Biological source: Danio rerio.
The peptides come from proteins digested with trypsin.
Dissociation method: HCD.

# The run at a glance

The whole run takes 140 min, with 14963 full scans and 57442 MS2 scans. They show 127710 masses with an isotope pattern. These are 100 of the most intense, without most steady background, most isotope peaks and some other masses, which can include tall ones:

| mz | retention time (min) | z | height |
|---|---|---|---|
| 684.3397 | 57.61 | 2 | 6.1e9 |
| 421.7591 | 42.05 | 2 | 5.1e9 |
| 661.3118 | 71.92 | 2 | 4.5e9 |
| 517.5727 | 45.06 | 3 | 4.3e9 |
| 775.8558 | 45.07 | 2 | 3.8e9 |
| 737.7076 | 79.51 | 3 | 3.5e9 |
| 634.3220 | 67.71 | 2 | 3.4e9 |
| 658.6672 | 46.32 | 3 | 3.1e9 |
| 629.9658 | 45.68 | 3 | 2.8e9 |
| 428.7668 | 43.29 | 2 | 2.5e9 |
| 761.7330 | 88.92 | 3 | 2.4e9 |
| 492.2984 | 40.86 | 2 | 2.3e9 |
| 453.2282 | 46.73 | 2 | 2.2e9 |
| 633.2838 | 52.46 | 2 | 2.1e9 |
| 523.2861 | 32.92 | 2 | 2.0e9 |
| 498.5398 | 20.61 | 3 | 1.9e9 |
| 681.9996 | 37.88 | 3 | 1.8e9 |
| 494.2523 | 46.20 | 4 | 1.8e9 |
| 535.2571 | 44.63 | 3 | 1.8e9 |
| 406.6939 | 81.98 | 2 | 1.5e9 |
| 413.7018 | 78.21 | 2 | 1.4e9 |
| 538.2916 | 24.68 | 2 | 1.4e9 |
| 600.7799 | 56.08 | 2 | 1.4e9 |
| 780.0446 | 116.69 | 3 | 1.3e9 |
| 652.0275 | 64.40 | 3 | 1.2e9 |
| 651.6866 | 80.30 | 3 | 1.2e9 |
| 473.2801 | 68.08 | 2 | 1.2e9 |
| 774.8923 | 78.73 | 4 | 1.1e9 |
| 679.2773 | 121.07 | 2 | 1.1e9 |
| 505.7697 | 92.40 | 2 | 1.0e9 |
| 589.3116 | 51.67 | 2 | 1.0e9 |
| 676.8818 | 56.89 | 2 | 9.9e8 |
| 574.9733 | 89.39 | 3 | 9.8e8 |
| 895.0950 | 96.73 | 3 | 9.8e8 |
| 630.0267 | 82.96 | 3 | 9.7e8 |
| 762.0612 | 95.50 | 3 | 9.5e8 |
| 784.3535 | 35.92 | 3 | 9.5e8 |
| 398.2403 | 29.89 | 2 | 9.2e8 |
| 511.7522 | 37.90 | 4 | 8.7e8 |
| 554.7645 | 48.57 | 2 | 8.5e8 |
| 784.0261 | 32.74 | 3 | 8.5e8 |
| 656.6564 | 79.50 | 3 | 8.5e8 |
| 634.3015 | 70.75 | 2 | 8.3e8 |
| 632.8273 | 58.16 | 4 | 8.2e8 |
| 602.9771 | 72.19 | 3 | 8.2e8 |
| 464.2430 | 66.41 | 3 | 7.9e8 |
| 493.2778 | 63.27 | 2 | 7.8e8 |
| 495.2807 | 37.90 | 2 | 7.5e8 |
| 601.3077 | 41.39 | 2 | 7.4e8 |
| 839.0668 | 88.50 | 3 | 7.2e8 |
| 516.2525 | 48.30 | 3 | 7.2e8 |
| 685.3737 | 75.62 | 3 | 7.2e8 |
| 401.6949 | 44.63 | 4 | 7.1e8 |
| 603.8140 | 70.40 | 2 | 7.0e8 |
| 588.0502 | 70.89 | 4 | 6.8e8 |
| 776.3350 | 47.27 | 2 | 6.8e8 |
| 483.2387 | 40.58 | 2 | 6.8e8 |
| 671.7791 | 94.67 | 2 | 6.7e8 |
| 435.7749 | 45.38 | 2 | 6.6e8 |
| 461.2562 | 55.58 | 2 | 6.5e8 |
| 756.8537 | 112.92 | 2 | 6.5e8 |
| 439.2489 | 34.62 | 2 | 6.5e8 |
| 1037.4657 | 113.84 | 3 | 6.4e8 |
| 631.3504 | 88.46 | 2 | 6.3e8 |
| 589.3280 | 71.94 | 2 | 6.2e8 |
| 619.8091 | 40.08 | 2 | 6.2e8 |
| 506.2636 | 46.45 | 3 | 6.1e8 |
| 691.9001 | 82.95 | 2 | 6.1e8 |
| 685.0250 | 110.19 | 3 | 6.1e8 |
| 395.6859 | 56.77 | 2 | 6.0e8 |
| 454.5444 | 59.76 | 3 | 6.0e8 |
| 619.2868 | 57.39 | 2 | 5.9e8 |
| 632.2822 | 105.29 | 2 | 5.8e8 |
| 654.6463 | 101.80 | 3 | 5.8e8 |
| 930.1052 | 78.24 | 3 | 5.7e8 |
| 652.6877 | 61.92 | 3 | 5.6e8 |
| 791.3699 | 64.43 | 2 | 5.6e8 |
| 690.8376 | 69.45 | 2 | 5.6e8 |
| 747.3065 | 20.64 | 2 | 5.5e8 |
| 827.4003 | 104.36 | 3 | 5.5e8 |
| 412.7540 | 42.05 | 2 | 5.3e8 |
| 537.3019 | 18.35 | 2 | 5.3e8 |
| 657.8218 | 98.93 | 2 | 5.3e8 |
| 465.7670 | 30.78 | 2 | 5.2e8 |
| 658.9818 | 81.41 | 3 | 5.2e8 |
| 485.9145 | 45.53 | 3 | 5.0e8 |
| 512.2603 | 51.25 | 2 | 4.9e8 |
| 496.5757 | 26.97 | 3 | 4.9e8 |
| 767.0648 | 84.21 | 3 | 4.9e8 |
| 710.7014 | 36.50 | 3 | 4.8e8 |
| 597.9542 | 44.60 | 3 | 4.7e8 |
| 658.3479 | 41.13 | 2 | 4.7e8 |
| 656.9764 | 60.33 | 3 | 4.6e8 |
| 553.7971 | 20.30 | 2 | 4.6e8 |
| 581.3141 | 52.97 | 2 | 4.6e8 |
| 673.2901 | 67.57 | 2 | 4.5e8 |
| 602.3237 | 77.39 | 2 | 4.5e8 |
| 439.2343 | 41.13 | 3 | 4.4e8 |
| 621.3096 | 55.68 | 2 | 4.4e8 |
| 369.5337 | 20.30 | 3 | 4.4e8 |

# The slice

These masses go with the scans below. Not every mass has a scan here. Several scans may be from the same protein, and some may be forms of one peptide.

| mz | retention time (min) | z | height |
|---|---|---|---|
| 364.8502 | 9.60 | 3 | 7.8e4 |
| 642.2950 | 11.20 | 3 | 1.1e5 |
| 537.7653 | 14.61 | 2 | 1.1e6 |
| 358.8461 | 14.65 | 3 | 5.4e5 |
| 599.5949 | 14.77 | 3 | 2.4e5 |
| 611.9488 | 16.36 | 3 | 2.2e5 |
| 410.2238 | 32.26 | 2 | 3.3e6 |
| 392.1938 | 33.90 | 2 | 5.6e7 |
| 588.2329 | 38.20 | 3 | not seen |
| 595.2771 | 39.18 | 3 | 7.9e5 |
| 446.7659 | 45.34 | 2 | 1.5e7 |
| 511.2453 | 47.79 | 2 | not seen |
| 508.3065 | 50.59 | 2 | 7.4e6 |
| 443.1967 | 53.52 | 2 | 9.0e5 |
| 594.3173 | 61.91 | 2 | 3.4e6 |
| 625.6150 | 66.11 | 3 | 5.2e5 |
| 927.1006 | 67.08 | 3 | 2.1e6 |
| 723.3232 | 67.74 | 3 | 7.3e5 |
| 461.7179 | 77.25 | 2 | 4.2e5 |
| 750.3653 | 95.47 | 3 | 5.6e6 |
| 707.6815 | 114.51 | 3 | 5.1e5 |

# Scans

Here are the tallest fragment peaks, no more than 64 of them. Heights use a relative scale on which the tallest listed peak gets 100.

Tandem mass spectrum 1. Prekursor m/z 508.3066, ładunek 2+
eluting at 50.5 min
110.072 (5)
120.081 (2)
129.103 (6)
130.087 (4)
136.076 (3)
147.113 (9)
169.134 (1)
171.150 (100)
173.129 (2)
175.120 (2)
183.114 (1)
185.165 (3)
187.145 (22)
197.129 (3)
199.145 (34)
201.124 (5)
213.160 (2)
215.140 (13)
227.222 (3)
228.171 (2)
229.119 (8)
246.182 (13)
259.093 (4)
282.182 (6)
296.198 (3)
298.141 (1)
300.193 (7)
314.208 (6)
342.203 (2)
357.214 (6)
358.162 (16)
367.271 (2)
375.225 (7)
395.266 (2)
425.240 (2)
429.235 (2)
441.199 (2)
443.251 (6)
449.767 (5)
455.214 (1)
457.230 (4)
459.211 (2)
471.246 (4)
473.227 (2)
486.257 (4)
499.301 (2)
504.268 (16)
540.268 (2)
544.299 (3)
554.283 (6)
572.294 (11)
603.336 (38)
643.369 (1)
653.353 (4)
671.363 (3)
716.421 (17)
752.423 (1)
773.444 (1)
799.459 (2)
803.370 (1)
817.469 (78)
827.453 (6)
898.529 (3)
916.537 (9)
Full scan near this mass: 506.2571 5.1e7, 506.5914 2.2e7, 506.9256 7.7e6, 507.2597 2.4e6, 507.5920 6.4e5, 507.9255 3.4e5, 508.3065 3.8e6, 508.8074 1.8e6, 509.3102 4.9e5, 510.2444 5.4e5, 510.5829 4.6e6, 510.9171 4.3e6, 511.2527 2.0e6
Possible peptides: {"VVTIVEEVK": "near certain"}
Source protein: Keratin 91 (krt91, Q6DHB6) (or a close relative)
Ions assigned:
147.113 → y1
246.182 → y2
375.225 → y3
504.268 → y4
603.336 → y5
716.421 → y6
817.469 → y7
916.537 → y8
199.145 → b2
300.193 → b3
129.103 → y1-H2O
130.087 → y1-NH3
228.171 → y2-H2O
357.214 → y3-H2O
486.257 → y4-H2O
799.459 → y7-H2O
898.529 → y8-H2O
449.767 → y8-H2O^2
282.182 → b3-H2O
395.266 → b4-H2O
752.423 → b7-H2O
171.150 → a2
499.301 → precursor-H2O^2
173.129 → int. VT-CO
183.114 → int. VT-H2O
185.165 → int. IV-CO
187.145 → int. TI-CO
197.129 → int. TI-H2O
201.124 → int. VT
213.160 → int. IV
215.140 → int. TI
229.119 → int. VE
259.093 → int. EE
296.198 → int. VTI-H2O
314.208 → int. VTI
342.203 → int. IVE
358.162 → int. VEE
443.251 → int. TIVE
457.230 → int. VEEV
471.246 → int. IVEE

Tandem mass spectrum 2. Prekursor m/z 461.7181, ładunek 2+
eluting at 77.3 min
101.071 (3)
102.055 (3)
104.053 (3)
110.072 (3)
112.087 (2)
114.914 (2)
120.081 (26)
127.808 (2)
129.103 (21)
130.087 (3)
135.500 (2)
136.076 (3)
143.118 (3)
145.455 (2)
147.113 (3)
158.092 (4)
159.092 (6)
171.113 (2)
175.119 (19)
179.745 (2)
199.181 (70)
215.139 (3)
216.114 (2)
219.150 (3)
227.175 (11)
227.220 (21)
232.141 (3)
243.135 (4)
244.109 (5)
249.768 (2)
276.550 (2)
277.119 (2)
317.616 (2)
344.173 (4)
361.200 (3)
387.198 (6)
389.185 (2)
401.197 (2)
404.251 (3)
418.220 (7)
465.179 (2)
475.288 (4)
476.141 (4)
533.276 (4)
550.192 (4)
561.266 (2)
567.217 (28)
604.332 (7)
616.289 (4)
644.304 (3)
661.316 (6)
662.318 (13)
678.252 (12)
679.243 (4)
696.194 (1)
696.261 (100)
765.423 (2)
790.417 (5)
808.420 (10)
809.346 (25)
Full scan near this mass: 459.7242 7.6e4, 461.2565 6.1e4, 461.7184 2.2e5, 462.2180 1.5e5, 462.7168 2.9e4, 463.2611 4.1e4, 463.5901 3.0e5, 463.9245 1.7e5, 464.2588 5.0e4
Possible peptides: {"LIEC[+45.9877]GWR": "very likely"}
Source protein: Transcription and mRNA export factor ENY2 (eny2, Q6DH42)
Ions assigned:
175.119 → y1
361.200 → y2
418.220 → y3
567.217 → y4
696.261 → y5
809.346 → y6
227.175 → b2
158.092 → y1-NH3
344.173 → y2-NH3
401.197 → y3-NH3
550.192 → y4-NH3
678.252 → y5-H2O
199.181 → a2
215.139 → int. IE-CO
216.114 → int. GW-CO
243.135 → int. IE
244.109 → int. GW
102.055 → imm(E)
112.087 → imm(R-NH3)
159.092 → imm(W)

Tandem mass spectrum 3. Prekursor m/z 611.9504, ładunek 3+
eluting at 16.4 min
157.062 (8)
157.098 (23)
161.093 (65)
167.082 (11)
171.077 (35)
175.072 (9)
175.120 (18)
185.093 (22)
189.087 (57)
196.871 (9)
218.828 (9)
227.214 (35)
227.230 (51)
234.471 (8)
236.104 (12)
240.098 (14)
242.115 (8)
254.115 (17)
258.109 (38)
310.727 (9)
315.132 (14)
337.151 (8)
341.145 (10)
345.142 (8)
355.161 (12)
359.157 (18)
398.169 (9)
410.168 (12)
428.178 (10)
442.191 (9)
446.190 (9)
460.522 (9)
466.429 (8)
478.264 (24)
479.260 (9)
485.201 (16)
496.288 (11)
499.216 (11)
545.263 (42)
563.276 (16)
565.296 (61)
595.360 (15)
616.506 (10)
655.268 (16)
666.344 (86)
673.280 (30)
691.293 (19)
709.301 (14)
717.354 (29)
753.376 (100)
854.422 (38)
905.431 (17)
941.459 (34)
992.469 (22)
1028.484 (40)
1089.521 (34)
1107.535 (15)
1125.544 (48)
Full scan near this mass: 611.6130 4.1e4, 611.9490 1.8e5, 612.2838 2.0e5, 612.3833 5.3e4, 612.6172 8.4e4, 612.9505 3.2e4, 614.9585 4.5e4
Possible peptides: {"TSSTSSSAPSSTSTSTTTR": "near certain"}
Source protein: Keratin 91 (krt91, Q6DHB6) (or a close relative)
Ions assigned:
175.120 → y1
478.264 → y4
565.296 → y5
666.344 → y6
753.376 → y7
854.422 → y8
941.459 → y9
1028.484 → y10
1125.544 → y11
563.276 → y11^2
189.087 → b2
709.301 → b8
1107.535 → y11-H2O
171.077 → b2-H2O
258.109 → b3-H2O
359.157 → b4-H2O
446.190 → b5-H2O
691.293 → b8-H2O
161.093 → a2
157.062 → int. SS-H2O
157.098 → int. PS-CO
167.082 → int. PS-H2O
175.072 → int. SS
185.093 → int. PS

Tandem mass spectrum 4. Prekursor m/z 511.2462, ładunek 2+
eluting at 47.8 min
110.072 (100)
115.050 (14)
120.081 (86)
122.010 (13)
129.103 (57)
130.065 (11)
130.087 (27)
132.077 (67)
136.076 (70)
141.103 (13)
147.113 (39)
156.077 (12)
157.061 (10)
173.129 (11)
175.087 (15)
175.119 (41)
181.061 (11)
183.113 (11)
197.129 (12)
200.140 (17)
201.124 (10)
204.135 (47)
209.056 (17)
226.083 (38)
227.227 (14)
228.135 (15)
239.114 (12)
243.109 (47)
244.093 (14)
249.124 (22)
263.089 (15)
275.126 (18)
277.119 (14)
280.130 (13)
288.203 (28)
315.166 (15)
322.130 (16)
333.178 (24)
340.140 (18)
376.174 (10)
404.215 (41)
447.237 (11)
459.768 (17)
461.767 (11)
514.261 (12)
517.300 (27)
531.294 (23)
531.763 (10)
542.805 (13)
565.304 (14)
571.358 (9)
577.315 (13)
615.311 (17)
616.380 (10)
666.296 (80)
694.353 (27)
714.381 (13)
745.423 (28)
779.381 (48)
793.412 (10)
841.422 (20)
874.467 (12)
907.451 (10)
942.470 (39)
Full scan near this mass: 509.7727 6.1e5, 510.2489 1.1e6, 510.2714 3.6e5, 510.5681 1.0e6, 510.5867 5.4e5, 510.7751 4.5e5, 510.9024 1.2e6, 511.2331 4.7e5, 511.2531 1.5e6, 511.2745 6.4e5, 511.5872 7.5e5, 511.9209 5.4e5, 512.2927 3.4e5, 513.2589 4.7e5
Possible peptides: {"NQLC[+45.9877]LAEGK": "very likely"}
Source protein: Methionine--tRNA ligase, cytoplasmic (mars1, A0AB32TPL0)
Ions assigned:
147.113 → y1
204.135 → y2
333.178 → y3
404.215 → y4
517.300 → y5
666.296 → y6
779.381 → y7
243.109 → b2
129.103 → y1-H2O
130.087 → y1-NH3
315.166 → y3-H2O
226.083 → b2-NH3
376.174 → int. LC[+45.9877]L

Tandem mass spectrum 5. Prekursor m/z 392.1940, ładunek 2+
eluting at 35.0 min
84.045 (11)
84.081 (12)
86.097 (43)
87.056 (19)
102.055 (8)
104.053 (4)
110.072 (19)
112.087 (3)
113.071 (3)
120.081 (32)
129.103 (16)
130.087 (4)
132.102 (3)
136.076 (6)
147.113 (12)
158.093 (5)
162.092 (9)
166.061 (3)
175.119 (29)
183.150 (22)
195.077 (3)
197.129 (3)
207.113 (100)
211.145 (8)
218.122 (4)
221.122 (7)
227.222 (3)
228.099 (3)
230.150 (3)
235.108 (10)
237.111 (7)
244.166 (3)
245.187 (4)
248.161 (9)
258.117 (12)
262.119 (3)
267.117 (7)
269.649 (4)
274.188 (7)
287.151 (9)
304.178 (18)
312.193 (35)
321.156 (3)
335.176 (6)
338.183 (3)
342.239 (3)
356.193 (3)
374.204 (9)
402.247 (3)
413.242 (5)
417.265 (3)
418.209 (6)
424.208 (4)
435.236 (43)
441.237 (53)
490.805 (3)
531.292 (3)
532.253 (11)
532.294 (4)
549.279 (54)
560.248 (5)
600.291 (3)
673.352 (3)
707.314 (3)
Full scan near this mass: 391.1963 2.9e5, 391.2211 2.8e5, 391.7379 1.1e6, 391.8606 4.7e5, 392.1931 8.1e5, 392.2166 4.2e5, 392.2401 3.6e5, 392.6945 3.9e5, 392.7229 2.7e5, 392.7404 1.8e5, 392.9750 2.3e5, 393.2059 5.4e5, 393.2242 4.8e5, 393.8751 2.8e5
Possible peptides: unknown

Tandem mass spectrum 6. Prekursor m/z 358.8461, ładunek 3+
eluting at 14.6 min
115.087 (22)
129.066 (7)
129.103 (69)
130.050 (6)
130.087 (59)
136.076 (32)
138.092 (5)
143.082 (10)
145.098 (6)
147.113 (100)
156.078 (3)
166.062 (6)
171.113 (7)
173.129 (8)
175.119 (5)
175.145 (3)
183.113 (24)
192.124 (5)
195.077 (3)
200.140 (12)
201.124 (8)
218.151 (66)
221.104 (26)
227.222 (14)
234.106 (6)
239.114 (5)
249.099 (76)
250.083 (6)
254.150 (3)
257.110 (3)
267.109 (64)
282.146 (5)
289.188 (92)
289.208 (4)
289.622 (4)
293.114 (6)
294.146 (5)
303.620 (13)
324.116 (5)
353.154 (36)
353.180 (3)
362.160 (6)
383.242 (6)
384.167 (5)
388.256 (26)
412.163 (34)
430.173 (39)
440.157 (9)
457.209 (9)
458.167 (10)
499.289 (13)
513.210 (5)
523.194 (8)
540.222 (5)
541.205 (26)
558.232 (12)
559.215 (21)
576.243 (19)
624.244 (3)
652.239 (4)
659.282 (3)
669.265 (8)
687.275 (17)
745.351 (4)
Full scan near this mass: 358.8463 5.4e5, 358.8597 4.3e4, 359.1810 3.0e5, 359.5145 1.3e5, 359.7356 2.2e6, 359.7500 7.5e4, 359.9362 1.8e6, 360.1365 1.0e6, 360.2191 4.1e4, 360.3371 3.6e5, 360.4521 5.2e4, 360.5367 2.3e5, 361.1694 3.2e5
Possible peptides: {"EHYEQVAAK": "near certain"}
Source protein: Keratin 91 (krt91, Q6DHB6) (or a close relative)
Ions assigned:
147.113 → y1
218.151 → y2
289.188 → y3
145.098 → y3^2
388.256 → y4
267.109 → b2
430.173 → b3
559.215 → b4
687.275 → b5
129.103 → y1-H2O
130.087 → y1-NH3
200.140 → y2-H2O
201.124 → y2-NH3
499.289 → y5-NH3
249.099 → b2-H2O
412.163 → b3-H2O
541.205 → b4-H2O
669.265 → b5-H2O
239.114 → a2
659.282 → a5
115.087 → int. AA-CO
143.082 → int. AA
171.113 → int. VA
293.114 → int. YE
558.232 → int. HYEQ
136.076 → imm(Y)

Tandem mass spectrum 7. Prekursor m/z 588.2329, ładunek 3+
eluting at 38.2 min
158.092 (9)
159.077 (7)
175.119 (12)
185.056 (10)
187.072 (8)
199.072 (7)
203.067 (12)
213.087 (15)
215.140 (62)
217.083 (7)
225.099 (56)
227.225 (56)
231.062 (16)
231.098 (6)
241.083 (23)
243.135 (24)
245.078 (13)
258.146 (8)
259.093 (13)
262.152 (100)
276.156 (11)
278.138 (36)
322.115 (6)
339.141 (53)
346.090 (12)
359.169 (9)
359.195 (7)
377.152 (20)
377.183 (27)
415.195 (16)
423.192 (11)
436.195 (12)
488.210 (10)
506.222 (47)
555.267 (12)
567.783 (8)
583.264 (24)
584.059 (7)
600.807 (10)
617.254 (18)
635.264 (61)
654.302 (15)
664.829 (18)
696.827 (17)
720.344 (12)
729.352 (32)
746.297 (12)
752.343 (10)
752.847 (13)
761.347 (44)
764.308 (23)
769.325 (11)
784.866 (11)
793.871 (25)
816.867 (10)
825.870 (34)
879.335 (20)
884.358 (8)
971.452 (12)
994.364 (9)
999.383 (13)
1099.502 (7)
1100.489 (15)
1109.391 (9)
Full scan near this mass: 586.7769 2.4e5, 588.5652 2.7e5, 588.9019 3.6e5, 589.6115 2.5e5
Possible peptides: {"SHNPFADDDEEEDSR": "near certain"}
Source protein: Synaptosomal-associated protein 29 isoform X1 (snap29, A0AC58G757)
Ions assigned:
175.119 → y1
262.152 → y2
377.183 → y3
506.222 → y4
635.264 → y5
764.308 → y6
879.335 → y7
994.364 → y8
1109.391 → y9
225.099 → b2
339.141 → b3
436.195 → b4
583.264 → b5
654.302 → b6
769.325 → b7
884.358 → b8
999.383 → b9
158.092 → y1-NH3
359.169 → y3-H2O
488.210 → y4-H2O
617.254 → y5-H2O
746.297 → y6-H2O
322.115 → b3-NH3
555.267 → a5
159.077 → int. AD-CO
185.056 → int. DS-H2O
187.072 → int. AD
203.067 → int. DS
217.083 → int. DE-CO
231.062 → int. DD
231.098 → int. EE-CO
241.083 → int. EE-H2O
245.078 → int. DE
259.093 → int. EE
346.090 → int. DDD

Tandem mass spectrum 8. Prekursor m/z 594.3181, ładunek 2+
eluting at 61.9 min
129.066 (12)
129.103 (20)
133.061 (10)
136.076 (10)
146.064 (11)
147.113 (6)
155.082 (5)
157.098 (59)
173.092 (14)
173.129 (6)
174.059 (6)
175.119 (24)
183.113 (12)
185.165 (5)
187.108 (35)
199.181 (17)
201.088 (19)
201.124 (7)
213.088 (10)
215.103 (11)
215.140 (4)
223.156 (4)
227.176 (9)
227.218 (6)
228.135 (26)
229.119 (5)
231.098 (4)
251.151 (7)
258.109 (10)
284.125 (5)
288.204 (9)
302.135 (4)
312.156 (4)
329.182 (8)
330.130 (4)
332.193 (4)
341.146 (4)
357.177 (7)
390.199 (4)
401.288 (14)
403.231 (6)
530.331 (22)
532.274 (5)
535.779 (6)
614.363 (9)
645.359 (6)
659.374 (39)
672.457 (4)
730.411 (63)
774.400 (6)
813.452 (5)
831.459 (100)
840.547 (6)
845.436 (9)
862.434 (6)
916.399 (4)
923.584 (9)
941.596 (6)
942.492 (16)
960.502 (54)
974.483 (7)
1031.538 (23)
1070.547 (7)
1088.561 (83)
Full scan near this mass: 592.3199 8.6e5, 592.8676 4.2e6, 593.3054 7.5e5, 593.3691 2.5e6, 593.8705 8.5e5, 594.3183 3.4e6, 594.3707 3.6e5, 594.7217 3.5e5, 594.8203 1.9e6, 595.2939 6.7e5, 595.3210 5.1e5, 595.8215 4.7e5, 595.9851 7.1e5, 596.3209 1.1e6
Possible peptides: {"VGAETAEELIR": "near certain"}
Source protein: Synaptosomal-associated protein 29 isoform X1 (snap29, A0AC58G757)
Ions assigned:
175.119 → y1
288.204 → y2
401.288 → y3
530.331 → y4
659.374 → y5
730.411 → y6
831.459 → y7
960.502 → y8
1031.538 → y9
1088.561 → y10
157.098 → b2
228.135 → b3
357.177 → b4
813.452 → y7-H2O
942.492 → y8-H2O
1070.547 → y10-H2O
535.779 → y10-H2O^2
129.103 → a2
329.182 → a4
129.066 → int. GA
155.082 → int. TA-H2O
173.092 → int. TA
199.181 → int. LI-CO
201.088 → int. AE
213.088 → int. ET-H2O
227.176 → int. LI
231.098 → int. ET
258.109 → int. GAE
284.125 → int. AET-H2O
302.135 → int. AET
330.130 → int. AEE

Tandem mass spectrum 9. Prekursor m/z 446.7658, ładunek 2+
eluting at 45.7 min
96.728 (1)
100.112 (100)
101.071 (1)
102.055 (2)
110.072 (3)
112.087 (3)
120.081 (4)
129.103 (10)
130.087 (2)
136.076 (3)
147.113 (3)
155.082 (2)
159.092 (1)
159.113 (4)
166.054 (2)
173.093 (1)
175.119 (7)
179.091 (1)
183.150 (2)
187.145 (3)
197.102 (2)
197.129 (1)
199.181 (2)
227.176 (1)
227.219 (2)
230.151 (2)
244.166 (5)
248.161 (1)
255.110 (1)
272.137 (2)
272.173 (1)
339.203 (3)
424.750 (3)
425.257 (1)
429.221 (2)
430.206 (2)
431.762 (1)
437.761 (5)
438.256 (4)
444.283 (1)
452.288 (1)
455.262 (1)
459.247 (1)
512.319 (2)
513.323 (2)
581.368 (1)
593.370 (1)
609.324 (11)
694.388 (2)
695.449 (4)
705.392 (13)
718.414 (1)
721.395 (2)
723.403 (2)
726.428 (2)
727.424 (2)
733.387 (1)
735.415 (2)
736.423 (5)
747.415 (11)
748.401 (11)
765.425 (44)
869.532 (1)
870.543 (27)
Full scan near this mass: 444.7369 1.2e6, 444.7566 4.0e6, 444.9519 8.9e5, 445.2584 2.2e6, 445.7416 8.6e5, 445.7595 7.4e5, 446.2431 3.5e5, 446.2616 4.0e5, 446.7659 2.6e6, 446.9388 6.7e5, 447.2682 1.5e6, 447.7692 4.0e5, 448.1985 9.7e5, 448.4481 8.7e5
Possible peptides: unidentified

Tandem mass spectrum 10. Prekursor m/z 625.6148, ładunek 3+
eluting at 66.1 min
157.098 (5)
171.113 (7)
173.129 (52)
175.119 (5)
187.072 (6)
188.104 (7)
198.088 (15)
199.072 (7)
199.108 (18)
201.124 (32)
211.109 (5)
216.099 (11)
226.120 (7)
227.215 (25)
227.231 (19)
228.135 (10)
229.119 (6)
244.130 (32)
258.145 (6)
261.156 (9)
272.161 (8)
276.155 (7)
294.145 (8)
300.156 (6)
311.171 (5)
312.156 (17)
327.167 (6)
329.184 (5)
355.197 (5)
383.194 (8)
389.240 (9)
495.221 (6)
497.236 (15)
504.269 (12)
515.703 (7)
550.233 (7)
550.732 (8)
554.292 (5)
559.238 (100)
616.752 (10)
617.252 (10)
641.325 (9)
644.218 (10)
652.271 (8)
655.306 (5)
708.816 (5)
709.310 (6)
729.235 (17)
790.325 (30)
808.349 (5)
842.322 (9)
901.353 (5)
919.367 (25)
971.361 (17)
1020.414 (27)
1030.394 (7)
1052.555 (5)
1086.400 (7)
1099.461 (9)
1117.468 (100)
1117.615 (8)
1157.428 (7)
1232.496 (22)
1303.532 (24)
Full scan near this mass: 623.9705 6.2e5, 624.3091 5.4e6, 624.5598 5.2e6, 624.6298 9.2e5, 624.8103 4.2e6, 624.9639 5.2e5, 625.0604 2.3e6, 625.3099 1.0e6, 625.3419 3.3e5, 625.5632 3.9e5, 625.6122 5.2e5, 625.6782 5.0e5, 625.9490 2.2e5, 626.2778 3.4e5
Possible peptides: not identified

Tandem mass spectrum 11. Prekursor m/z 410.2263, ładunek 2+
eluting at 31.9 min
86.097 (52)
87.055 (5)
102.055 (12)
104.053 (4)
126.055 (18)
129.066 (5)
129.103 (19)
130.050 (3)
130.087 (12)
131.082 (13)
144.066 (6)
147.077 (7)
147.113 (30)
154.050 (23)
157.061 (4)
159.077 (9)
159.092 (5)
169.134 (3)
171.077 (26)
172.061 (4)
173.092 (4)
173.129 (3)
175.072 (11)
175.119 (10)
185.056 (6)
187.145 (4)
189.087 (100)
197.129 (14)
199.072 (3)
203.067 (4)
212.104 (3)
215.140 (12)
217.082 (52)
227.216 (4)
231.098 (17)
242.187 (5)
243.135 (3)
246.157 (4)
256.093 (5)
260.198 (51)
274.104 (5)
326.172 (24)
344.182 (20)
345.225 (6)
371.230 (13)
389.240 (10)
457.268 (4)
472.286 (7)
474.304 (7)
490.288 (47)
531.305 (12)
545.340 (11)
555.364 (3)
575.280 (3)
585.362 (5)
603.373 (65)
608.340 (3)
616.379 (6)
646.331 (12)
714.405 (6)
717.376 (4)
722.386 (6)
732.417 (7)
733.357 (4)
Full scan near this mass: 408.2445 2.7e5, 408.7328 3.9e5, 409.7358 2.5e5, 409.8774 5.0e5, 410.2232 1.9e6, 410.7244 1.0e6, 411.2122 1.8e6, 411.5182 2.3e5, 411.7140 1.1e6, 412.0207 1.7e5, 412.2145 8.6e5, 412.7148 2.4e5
Possible peptides: {"SEITELK": "near certain"}
Source protein: Keratin 91 (krt91, Q6DHB6) (or a close relative)
Ions assigned:
147.113 → y1
260.198 → y2
389.240 → y3
490.288 → y4
603.373 → y5
732.417 → y6
217.082 → b2
129.103 → y1-H2O
130.087 → y1-NH3
242.187 → y2-H2O
371.230 → y3-H2O
585.362 → y5-H2O
714.405 → y6-H2O
199.072 → b2-H2O
189.087 → a2
187.145 → int. IT-CO
197.129 → int. IT-H2O
215.140 → int. IT
231.098 → int. TE
243.135 → int. EI
326.172 → int. EIT-H2O
344.182 → int. EIT
457.268 → int. ITEL
86.097 → imm(L/I)
102.055 → imm(E)

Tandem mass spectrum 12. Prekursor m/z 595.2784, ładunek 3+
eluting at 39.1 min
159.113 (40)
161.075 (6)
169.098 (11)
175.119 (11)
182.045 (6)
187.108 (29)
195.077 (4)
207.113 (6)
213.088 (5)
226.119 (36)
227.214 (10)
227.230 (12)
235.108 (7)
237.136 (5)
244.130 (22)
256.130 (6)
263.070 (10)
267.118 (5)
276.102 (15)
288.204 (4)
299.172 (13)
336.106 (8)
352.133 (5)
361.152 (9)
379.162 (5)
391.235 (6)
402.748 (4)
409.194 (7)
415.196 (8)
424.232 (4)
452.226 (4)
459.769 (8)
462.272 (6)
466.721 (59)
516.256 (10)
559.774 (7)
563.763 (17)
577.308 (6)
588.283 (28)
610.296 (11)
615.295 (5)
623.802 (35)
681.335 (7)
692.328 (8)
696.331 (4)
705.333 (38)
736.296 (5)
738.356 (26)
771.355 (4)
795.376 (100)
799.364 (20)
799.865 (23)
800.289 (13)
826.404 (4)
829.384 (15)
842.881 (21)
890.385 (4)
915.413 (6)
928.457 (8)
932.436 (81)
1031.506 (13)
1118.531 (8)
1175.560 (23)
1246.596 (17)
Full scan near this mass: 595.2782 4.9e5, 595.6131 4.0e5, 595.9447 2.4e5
Possible peptides: {"VSGMYAGSVHGGAGGYGTR": "near certain"}
Source protein: Keratin 91 (krt91, Q6DHB6) (or a close relative)
Ions assigned:
175.119 → y1
610.296 → y6
681.335 → y7
738.356 → y8
795.376 → y9
932.436 → y10
466.721 → y10^2
1031.506 → y11
516.256 → y11^2
1118.531 → y12
559.774 → y12^2
1175.560 → y13
588.283 → y13^2
1246.596 → y14
623.802 → y14^2
705.333 → y15^2
799.364 → y17^2
842.881 → y18^2
187.108 → b2
244.130 → b3
915.413 → y10-NH3
696.331 → y15-H2O^2
169.098 → b2-H2O
226.119 → b3-H2O
159.113 → a2
207.113 → int. YA-CO
235.108 → int. YA
237.136 → int. VH
276.102 → int. SGM
352.133 → int. GMY
379.162 → int. YAGS
799.865 → y17^2 M+1

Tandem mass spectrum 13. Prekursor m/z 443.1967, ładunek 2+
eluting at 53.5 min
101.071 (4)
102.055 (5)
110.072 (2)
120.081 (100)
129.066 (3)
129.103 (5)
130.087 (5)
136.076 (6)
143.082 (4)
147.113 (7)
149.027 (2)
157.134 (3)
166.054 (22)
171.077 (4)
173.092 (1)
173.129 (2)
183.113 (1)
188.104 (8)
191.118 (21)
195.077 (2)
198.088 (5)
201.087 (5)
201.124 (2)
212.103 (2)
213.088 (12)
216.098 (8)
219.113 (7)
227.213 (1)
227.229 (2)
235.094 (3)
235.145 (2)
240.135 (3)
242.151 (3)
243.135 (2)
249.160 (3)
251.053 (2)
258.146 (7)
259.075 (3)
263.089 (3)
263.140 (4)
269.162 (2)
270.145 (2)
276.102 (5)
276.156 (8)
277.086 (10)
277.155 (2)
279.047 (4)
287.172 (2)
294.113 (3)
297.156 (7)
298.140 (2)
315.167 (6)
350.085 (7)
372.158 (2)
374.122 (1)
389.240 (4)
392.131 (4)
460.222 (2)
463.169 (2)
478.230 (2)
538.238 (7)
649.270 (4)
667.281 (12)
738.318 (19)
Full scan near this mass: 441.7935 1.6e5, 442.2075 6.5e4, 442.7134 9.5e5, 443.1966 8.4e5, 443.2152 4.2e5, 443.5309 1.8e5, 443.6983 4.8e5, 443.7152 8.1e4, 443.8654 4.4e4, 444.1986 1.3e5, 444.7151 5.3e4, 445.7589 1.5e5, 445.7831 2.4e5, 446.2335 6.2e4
Possible peptides: {"FAEC[+45.9877]LEK": "very likely"}
Source protein: Serine/arginine repetitive matrix protein 1 (srrm1, E7F1X7)
Ions assigned:
147.113 → y1
276.156 → y2
389.240 → y3
538.238 → y4
667.281 → y5
738.318 → y6
219.113 → b2
129.103 → y1-H2O
130.087 → y1-NH3
258.146 → y2-H2O
649.270 → y5-H2O
191.118 → a2
173.092 → int. AE-CO
201.087 → int. AE
235.094 → int. C[+45.9877]L-CO
243.135 → int. LE
251.053 → int. EC[+45.9877]-CO
263.089 → int. C[+45.9877]L
279.047 → int. EC[+45.9877]
350.085 → int. AEC[+45.9877]
374.122 → int. EC[+45.9877]L-H2O
392.131 → int. EC[+45.9877]L
463.169 → int. AEC[+45.9877]L
102.055 → imm(E)
120.081 → imm(F)

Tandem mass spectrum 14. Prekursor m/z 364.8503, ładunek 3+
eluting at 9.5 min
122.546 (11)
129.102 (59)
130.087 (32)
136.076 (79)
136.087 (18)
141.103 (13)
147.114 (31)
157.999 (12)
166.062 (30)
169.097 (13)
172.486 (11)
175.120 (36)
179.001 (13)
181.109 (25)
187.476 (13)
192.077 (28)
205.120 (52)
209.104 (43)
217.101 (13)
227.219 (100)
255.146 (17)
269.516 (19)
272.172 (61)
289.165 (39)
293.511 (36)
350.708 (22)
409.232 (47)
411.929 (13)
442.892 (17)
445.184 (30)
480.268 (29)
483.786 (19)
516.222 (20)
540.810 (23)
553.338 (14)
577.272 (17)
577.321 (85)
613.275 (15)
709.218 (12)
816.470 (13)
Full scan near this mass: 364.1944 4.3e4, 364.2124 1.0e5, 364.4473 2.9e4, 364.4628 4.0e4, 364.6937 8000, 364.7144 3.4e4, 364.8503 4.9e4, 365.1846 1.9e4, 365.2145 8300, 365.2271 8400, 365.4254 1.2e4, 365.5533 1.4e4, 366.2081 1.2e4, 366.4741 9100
Possible peptides: {"AHGSYPAHPR": "near certain"}
Source protein: ADNP homeobox 2b (adnp2b, A3KQW9)
Ions assigned:
175.120 → y1
272.172 → y2
409.232 → y3
205.120 → y3^2
480.268 → y4
577.321 → y5
289.165 → y5^2
209.104 → b2
516.222 → b5
613.275 → b6
255.146 → y2-NH3
181.109 → a2
141.103 → int. PA-CO
169.097 → int. PA
445.184 → int. HGSY
136.076 → imm(Y)

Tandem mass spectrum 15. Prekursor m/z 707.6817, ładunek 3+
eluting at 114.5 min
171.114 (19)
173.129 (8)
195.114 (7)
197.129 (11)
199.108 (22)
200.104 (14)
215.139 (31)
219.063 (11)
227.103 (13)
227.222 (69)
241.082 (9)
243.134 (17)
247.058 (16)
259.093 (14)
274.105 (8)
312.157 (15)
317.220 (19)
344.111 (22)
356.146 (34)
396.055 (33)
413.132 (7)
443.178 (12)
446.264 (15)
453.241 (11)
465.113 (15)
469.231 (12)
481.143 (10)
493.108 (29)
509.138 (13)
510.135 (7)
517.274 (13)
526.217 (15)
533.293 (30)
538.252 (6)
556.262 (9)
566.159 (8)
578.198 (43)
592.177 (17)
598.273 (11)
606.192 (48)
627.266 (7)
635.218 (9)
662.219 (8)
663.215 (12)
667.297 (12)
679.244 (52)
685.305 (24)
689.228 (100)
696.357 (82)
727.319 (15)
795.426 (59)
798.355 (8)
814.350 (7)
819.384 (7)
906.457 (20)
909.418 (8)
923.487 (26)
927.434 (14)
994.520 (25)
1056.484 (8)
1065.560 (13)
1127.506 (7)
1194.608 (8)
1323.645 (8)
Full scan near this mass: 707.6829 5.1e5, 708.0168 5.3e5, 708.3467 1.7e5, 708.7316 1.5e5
Possible peptides: {"ELSPEEIEEAAQVYSEGLK": "near certain"}
Source protein: Methionine--tRNA ligase, cytoplasmic (mars1, A0AB32TPL0)
Ions assigned:
317.220 → y3
446.264 → y4
533.293 → y5
696.357 → y6
795.426 → y7
923.487 → y8
994.520 → y9
1065.560 → y10
1194.608 → y11
1323.645 → y12
243.134 → b2
556.262 → b5
685.305 → b6
927.434 → b8
1056.484 → b9
1127.506 → b10
906.457 → y8-NH3
453.241 → y8-H2O^2
312.157 → b3-H2O
538.252 → b5-H2O
667.297 → b6-H2O
909.418 → b8-H2O
215.139 → a2
274.105 → int. SEG
356.146 → int. PEE
443.178 → int. SPEE
469.231 → int. PEEI
598.273 → int. PEEIE
727.319 → int. PEEIEE

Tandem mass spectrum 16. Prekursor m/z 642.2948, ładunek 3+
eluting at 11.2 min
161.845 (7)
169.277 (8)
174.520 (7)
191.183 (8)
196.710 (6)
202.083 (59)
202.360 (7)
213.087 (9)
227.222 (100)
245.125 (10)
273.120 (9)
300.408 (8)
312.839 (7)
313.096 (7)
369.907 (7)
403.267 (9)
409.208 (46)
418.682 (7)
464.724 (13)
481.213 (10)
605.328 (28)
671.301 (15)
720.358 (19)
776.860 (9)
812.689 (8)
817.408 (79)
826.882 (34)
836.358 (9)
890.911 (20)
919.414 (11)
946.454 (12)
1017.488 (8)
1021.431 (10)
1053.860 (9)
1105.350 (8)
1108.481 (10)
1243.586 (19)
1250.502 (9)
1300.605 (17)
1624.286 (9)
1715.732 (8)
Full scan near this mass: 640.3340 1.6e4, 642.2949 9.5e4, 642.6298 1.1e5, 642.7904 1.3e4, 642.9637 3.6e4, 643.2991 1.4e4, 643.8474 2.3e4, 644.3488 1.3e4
Possible peptides: {"SGGATGGHGPEAEPDSDQKK": "near certain"}
Source protein: Serine/arginine repetitive matrix protein 1 (srrm1, E7F1X7)
Ions assigned:
403.267 → y3
605.328 → y5
720.358 → y6
817.408 → y7
409.208 → y7^2
946.454 → y8
1017.488 → y9
1243.586 → y11
1300.605 → y12
826.882 → y16^2
890.911 → y18^2
919.414 → y19^2
202.083 → b3
273.120 → b4
464.724 → y8-H2O^2
481.213 → b12-H2O^2
245.125 → a4
213.087 → int. PD
671.301 → int. PDSDQK

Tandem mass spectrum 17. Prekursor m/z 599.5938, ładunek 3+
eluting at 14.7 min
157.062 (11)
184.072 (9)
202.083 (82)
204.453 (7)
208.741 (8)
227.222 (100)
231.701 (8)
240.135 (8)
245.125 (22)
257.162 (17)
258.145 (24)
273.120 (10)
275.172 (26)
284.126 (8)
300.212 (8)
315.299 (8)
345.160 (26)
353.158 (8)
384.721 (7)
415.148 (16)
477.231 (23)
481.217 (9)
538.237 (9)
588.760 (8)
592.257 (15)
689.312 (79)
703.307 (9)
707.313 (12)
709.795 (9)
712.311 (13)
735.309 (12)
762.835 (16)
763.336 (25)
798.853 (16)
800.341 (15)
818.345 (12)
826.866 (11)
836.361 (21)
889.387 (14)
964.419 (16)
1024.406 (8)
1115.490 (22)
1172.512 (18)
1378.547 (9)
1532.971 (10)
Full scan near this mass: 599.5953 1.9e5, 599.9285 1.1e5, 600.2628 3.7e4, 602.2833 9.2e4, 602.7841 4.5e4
Relative to scan 16, the neutral mass is about 128.10 Da lighter. Recurring here: that scan's b3 and b4. Shifted by that mass, divided by the ion's charge: that scan's y3 to 275.172 (y2 here), y5 to 477.231 (y4 here), y6 to 592.257 (y5 here), y7 to 689.312 (y6 here), y7^2 to 345.160 (y6^2 here).
Possible peptides: {"SGGATGGHGPEAEPDSDQK": "near certain"}
Source protein: Serine/arginine repetitive matrix protein 1 (srrm1, E7F1X7)
Ions assigned:
275.172 → y2
477.231 → y4
592.257 → y5
689.312 → y6
345.160 → y6^2
889.387 → y8
1115.490 → y10
1172.512 → y11
712.311 → y14^2
762.835 → y15^2
826.866 → y17^2
202.083 → b3
273.120 → b4
257.162 → y2-H2O
258.145 → y2-NH3
800.341 → y7-H2O
703.307 → y14-H2O^2
184.072 → b3-H2O
481.217 → b12-H2O^2
245.125 → a4
284.126 → int. GPE
353.158 → int. TGGH
415.148 → int. PDSD
763.336 → y15^2 M+1

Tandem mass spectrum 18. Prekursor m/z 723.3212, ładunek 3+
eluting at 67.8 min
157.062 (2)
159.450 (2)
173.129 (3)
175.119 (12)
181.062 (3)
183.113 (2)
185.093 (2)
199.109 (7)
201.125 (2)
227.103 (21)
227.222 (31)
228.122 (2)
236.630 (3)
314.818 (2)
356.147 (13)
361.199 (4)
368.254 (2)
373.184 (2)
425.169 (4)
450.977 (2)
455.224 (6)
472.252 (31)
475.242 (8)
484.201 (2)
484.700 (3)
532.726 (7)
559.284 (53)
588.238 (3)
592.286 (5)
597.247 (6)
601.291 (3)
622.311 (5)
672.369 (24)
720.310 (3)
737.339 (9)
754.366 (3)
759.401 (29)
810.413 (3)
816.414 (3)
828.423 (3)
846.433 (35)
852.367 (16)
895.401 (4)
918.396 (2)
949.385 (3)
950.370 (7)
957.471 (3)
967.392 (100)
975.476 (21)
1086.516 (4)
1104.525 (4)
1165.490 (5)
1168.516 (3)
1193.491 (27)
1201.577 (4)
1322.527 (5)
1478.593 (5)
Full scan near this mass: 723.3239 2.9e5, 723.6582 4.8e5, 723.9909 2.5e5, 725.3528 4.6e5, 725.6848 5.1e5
Possible peptides: {"RGFNFDDDPEESSLSPAER": "near certain"}
Source protein: Synaptosomal-associated protein 29 isoform X1 (snap29, A0AC58G757)
Ions assigned:
175.119 → y1
472.252 → y4
236.630 → y4^2
559.284 → y5
672.369 → y6
759.401 → y7
846.433 → y8
975.476 → y9
1104.525 → y10
1201.577 → y11
601.291 → y11^2
361.199 → b3
475.242 → b4
622.311 → b5
737.339 → b6
852.367 → b7
967.392 → b8
484.201 → b8^2
532.726 → b9^2
1193.491 → b10
597.247 → b10^2
1322.527 → b11
455.224 → y4-NH3
828.423 → y8-H2O
957.471 → y9-H2O
1086.516 → y10-H2O
592.286 → y11-H2O^2
720.310 → b6-NH3
949.385 → b8-H2O
950.370 → b8-NH3
588.238 → b10-H2O^2
1478.593 → b13-H2O
1165.490 → a10
173.129 → int. SL-CO
183.113 → int. SL-H2O
185.093 → int. SP
199.109 → int. PE-CO
201.125 → int. SL
227.103 → int. PE
356.147 → int. PEE

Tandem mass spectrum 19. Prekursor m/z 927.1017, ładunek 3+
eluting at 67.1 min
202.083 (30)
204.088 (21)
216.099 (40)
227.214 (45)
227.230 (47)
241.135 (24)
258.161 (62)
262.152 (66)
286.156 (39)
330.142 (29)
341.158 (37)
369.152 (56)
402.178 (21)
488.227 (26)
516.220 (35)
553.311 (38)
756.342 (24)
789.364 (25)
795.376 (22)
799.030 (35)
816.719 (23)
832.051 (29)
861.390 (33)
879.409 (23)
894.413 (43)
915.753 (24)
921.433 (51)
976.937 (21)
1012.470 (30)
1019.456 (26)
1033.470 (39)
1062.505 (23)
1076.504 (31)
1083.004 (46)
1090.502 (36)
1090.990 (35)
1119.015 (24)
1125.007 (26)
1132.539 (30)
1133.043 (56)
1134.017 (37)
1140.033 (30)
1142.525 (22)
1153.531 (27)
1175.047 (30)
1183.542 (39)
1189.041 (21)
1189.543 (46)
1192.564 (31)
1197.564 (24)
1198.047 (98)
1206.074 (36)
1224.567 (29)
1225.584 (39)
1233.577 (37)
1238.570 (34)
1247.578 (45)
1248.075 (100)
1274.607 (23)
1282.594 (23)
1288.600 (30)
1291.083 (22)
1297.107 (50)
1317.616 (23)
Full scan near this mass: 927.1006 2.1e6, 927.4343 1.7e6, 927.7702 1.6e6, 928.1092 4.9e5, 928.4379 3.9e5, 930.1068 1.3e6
Possible peptides: no confident match

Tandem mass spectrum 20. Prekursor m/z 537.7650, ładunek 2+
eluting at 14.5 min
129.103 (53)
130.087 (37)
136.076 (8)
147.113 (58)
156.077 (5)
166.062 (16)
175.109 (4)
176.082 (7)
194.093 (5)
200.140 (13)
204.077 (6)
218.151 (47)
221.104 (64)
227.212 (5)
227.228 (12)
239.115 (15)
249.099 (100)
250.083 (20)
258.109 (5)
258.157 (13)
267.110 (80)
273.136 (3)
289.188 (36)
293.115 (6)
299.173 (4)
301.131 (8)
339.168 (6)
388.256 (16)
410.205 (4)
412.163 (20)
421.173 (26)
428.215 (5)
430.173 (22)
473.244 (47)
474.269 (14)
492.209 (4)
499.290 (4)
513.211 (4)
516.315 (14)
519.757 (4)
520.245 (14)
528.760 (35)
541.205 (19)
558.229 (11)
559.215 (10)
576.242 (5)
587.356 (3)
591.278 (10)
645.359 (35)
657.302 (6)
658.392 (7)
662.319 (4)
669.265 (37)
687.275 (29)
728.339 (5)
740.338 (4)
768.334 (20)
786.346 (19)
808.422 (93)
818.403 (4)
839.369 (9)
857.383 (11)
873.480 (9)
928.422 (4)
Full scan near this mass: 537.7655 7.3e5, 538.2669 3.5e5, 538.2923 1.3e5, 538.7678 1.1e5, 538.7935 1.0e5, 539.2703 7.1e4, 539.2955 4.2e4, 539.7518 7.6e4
Same neutral mass as scan 6, at another charge and at about the same time. Recurring here: that scan's b2, b3, b4, b5, y1, y2, y3 and y4.
Possible peptides: {"EHYEQVAAK": "near certain"}
Source protein: Keratin 91 (krt91, Q6DHB6) (or a close relative)
Ions assigned:
147.113 → y1
218.151 → y2
289.188 → y3
388.256 → y4
516.315 → y5
645.359 → y6
808.422 → y7
473.244 → y8^2
267.110 → b2
430.173 → b3
559.215 → b4
687.275 → b5
786.346 → b6
857.383 → b7
928.422 → b8
129.103 → y1-H2O
130.087 → y1-NH3
200.140 → y2-H2O
499.290 → y5-NH3
249.099 → b2-H2O
412.163 → b3-H2O
541.205 → b4-H2O
669.265 → b5-H2O
768.334 → b6-H2O
839.369 → b7-H2O
239.115 → a2
528.760 → precursor-H2O^2
258.109 → int. EQ
273.136 → int. HY-CO
293.115 → int. YE
299.173 → int. QVA
301.131 → int. HY
421.173 → int. YEQ
428.215 → int. EQVA
520.245 → int. YEQV
558.229 → int. HYEQ
136.076 → imm(Y)

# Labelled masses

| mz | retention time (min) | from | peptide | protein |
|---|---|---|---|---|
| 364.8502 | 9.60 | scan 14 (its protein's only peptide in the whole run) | AHGSYPAHPR | adnp2b (rests on one peptide) |
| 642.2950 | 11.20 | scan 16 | SGGATGGHGPEAEPDSDQKK | srrm1 |
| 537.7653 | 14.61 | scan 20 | EHYEQVAAK | krt91 (or a close relative) |
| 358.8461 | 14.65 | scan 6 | EHYEQVAAK | krt91 (or a close relative) |
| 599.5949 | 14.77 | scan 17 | SGGATGGHGPEAEPDSDQK | srrm1 |
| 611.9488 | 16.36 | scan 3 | TSSTSSSAPSSTSTSTTTR | krt91 (or a close relative) |
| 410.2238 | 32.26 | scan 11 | SEITELK | krt91 (or a close relative) |
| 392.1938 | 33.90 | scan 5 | unassigned | - |
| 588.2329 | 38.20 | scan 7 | SHNPFADDDEEEDSR | snap29 |
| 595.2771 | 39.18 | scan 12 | VSGMYAGSVHGGAGGYGTR | krt91 (or a close relative) |
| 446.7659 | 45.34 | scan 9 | unassigned | - |
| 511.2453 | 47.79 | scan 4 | NQLC[+45.9877]LAEGK | mars1 |
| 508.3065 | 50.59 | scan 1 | VVTIVEEVK | krt91 (or a close relative) |
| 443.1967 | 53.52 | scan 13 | FAEC[+45.9877]LEK | srrm1 |
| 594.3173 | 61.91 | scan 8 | VGAETAEELIR | snap29 |
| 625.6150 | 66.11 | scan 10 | unassigned | - |
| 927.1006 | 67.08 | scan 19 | unassigned | - |
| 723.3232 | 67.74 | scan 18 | RGFNFDDDPEESSLSPAER | snap29 |
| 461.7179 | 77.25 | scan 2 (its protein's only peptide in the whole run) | LIEC[+45.9877]GWR | eny2 (rests on one peptide) |
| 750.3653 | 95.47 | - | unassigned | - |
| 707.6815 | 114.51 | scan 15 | ELSPEEIEEAAQVYSEGLK | mars1 |

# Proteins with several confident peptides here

- Scans 1, 3, 6, 11, 12 and 20: 5 peptides of Keratin 91 (krt91, Q6DHB6). These scans cover residues 34-52, 277-285, 317-323, 423-441 and 443-451 of its 466 residues.
- Scans 4 and 15: 2 peptides of Methionine--tRNA ligase, cytoplasmic (mars1, A0AB32TPL0). These scans cover residues 254-272 and 922-930 of its 942 residues.
- Scans 7, 8 and 18: 3 peptides of Synaptosomal-associated protein 29 isoform X1 (snap29, A0AC58G757). These scans cover residues 7-21, 26-44 and 77-87 of its 266 residues.
- Scans 13, 16 and 17: 3 peptides of Serine/arginine repetitive matrix protein 1 (srrm1, E7F1X7). These scans cover residues 30-36 and 874-893 of its 929 residues.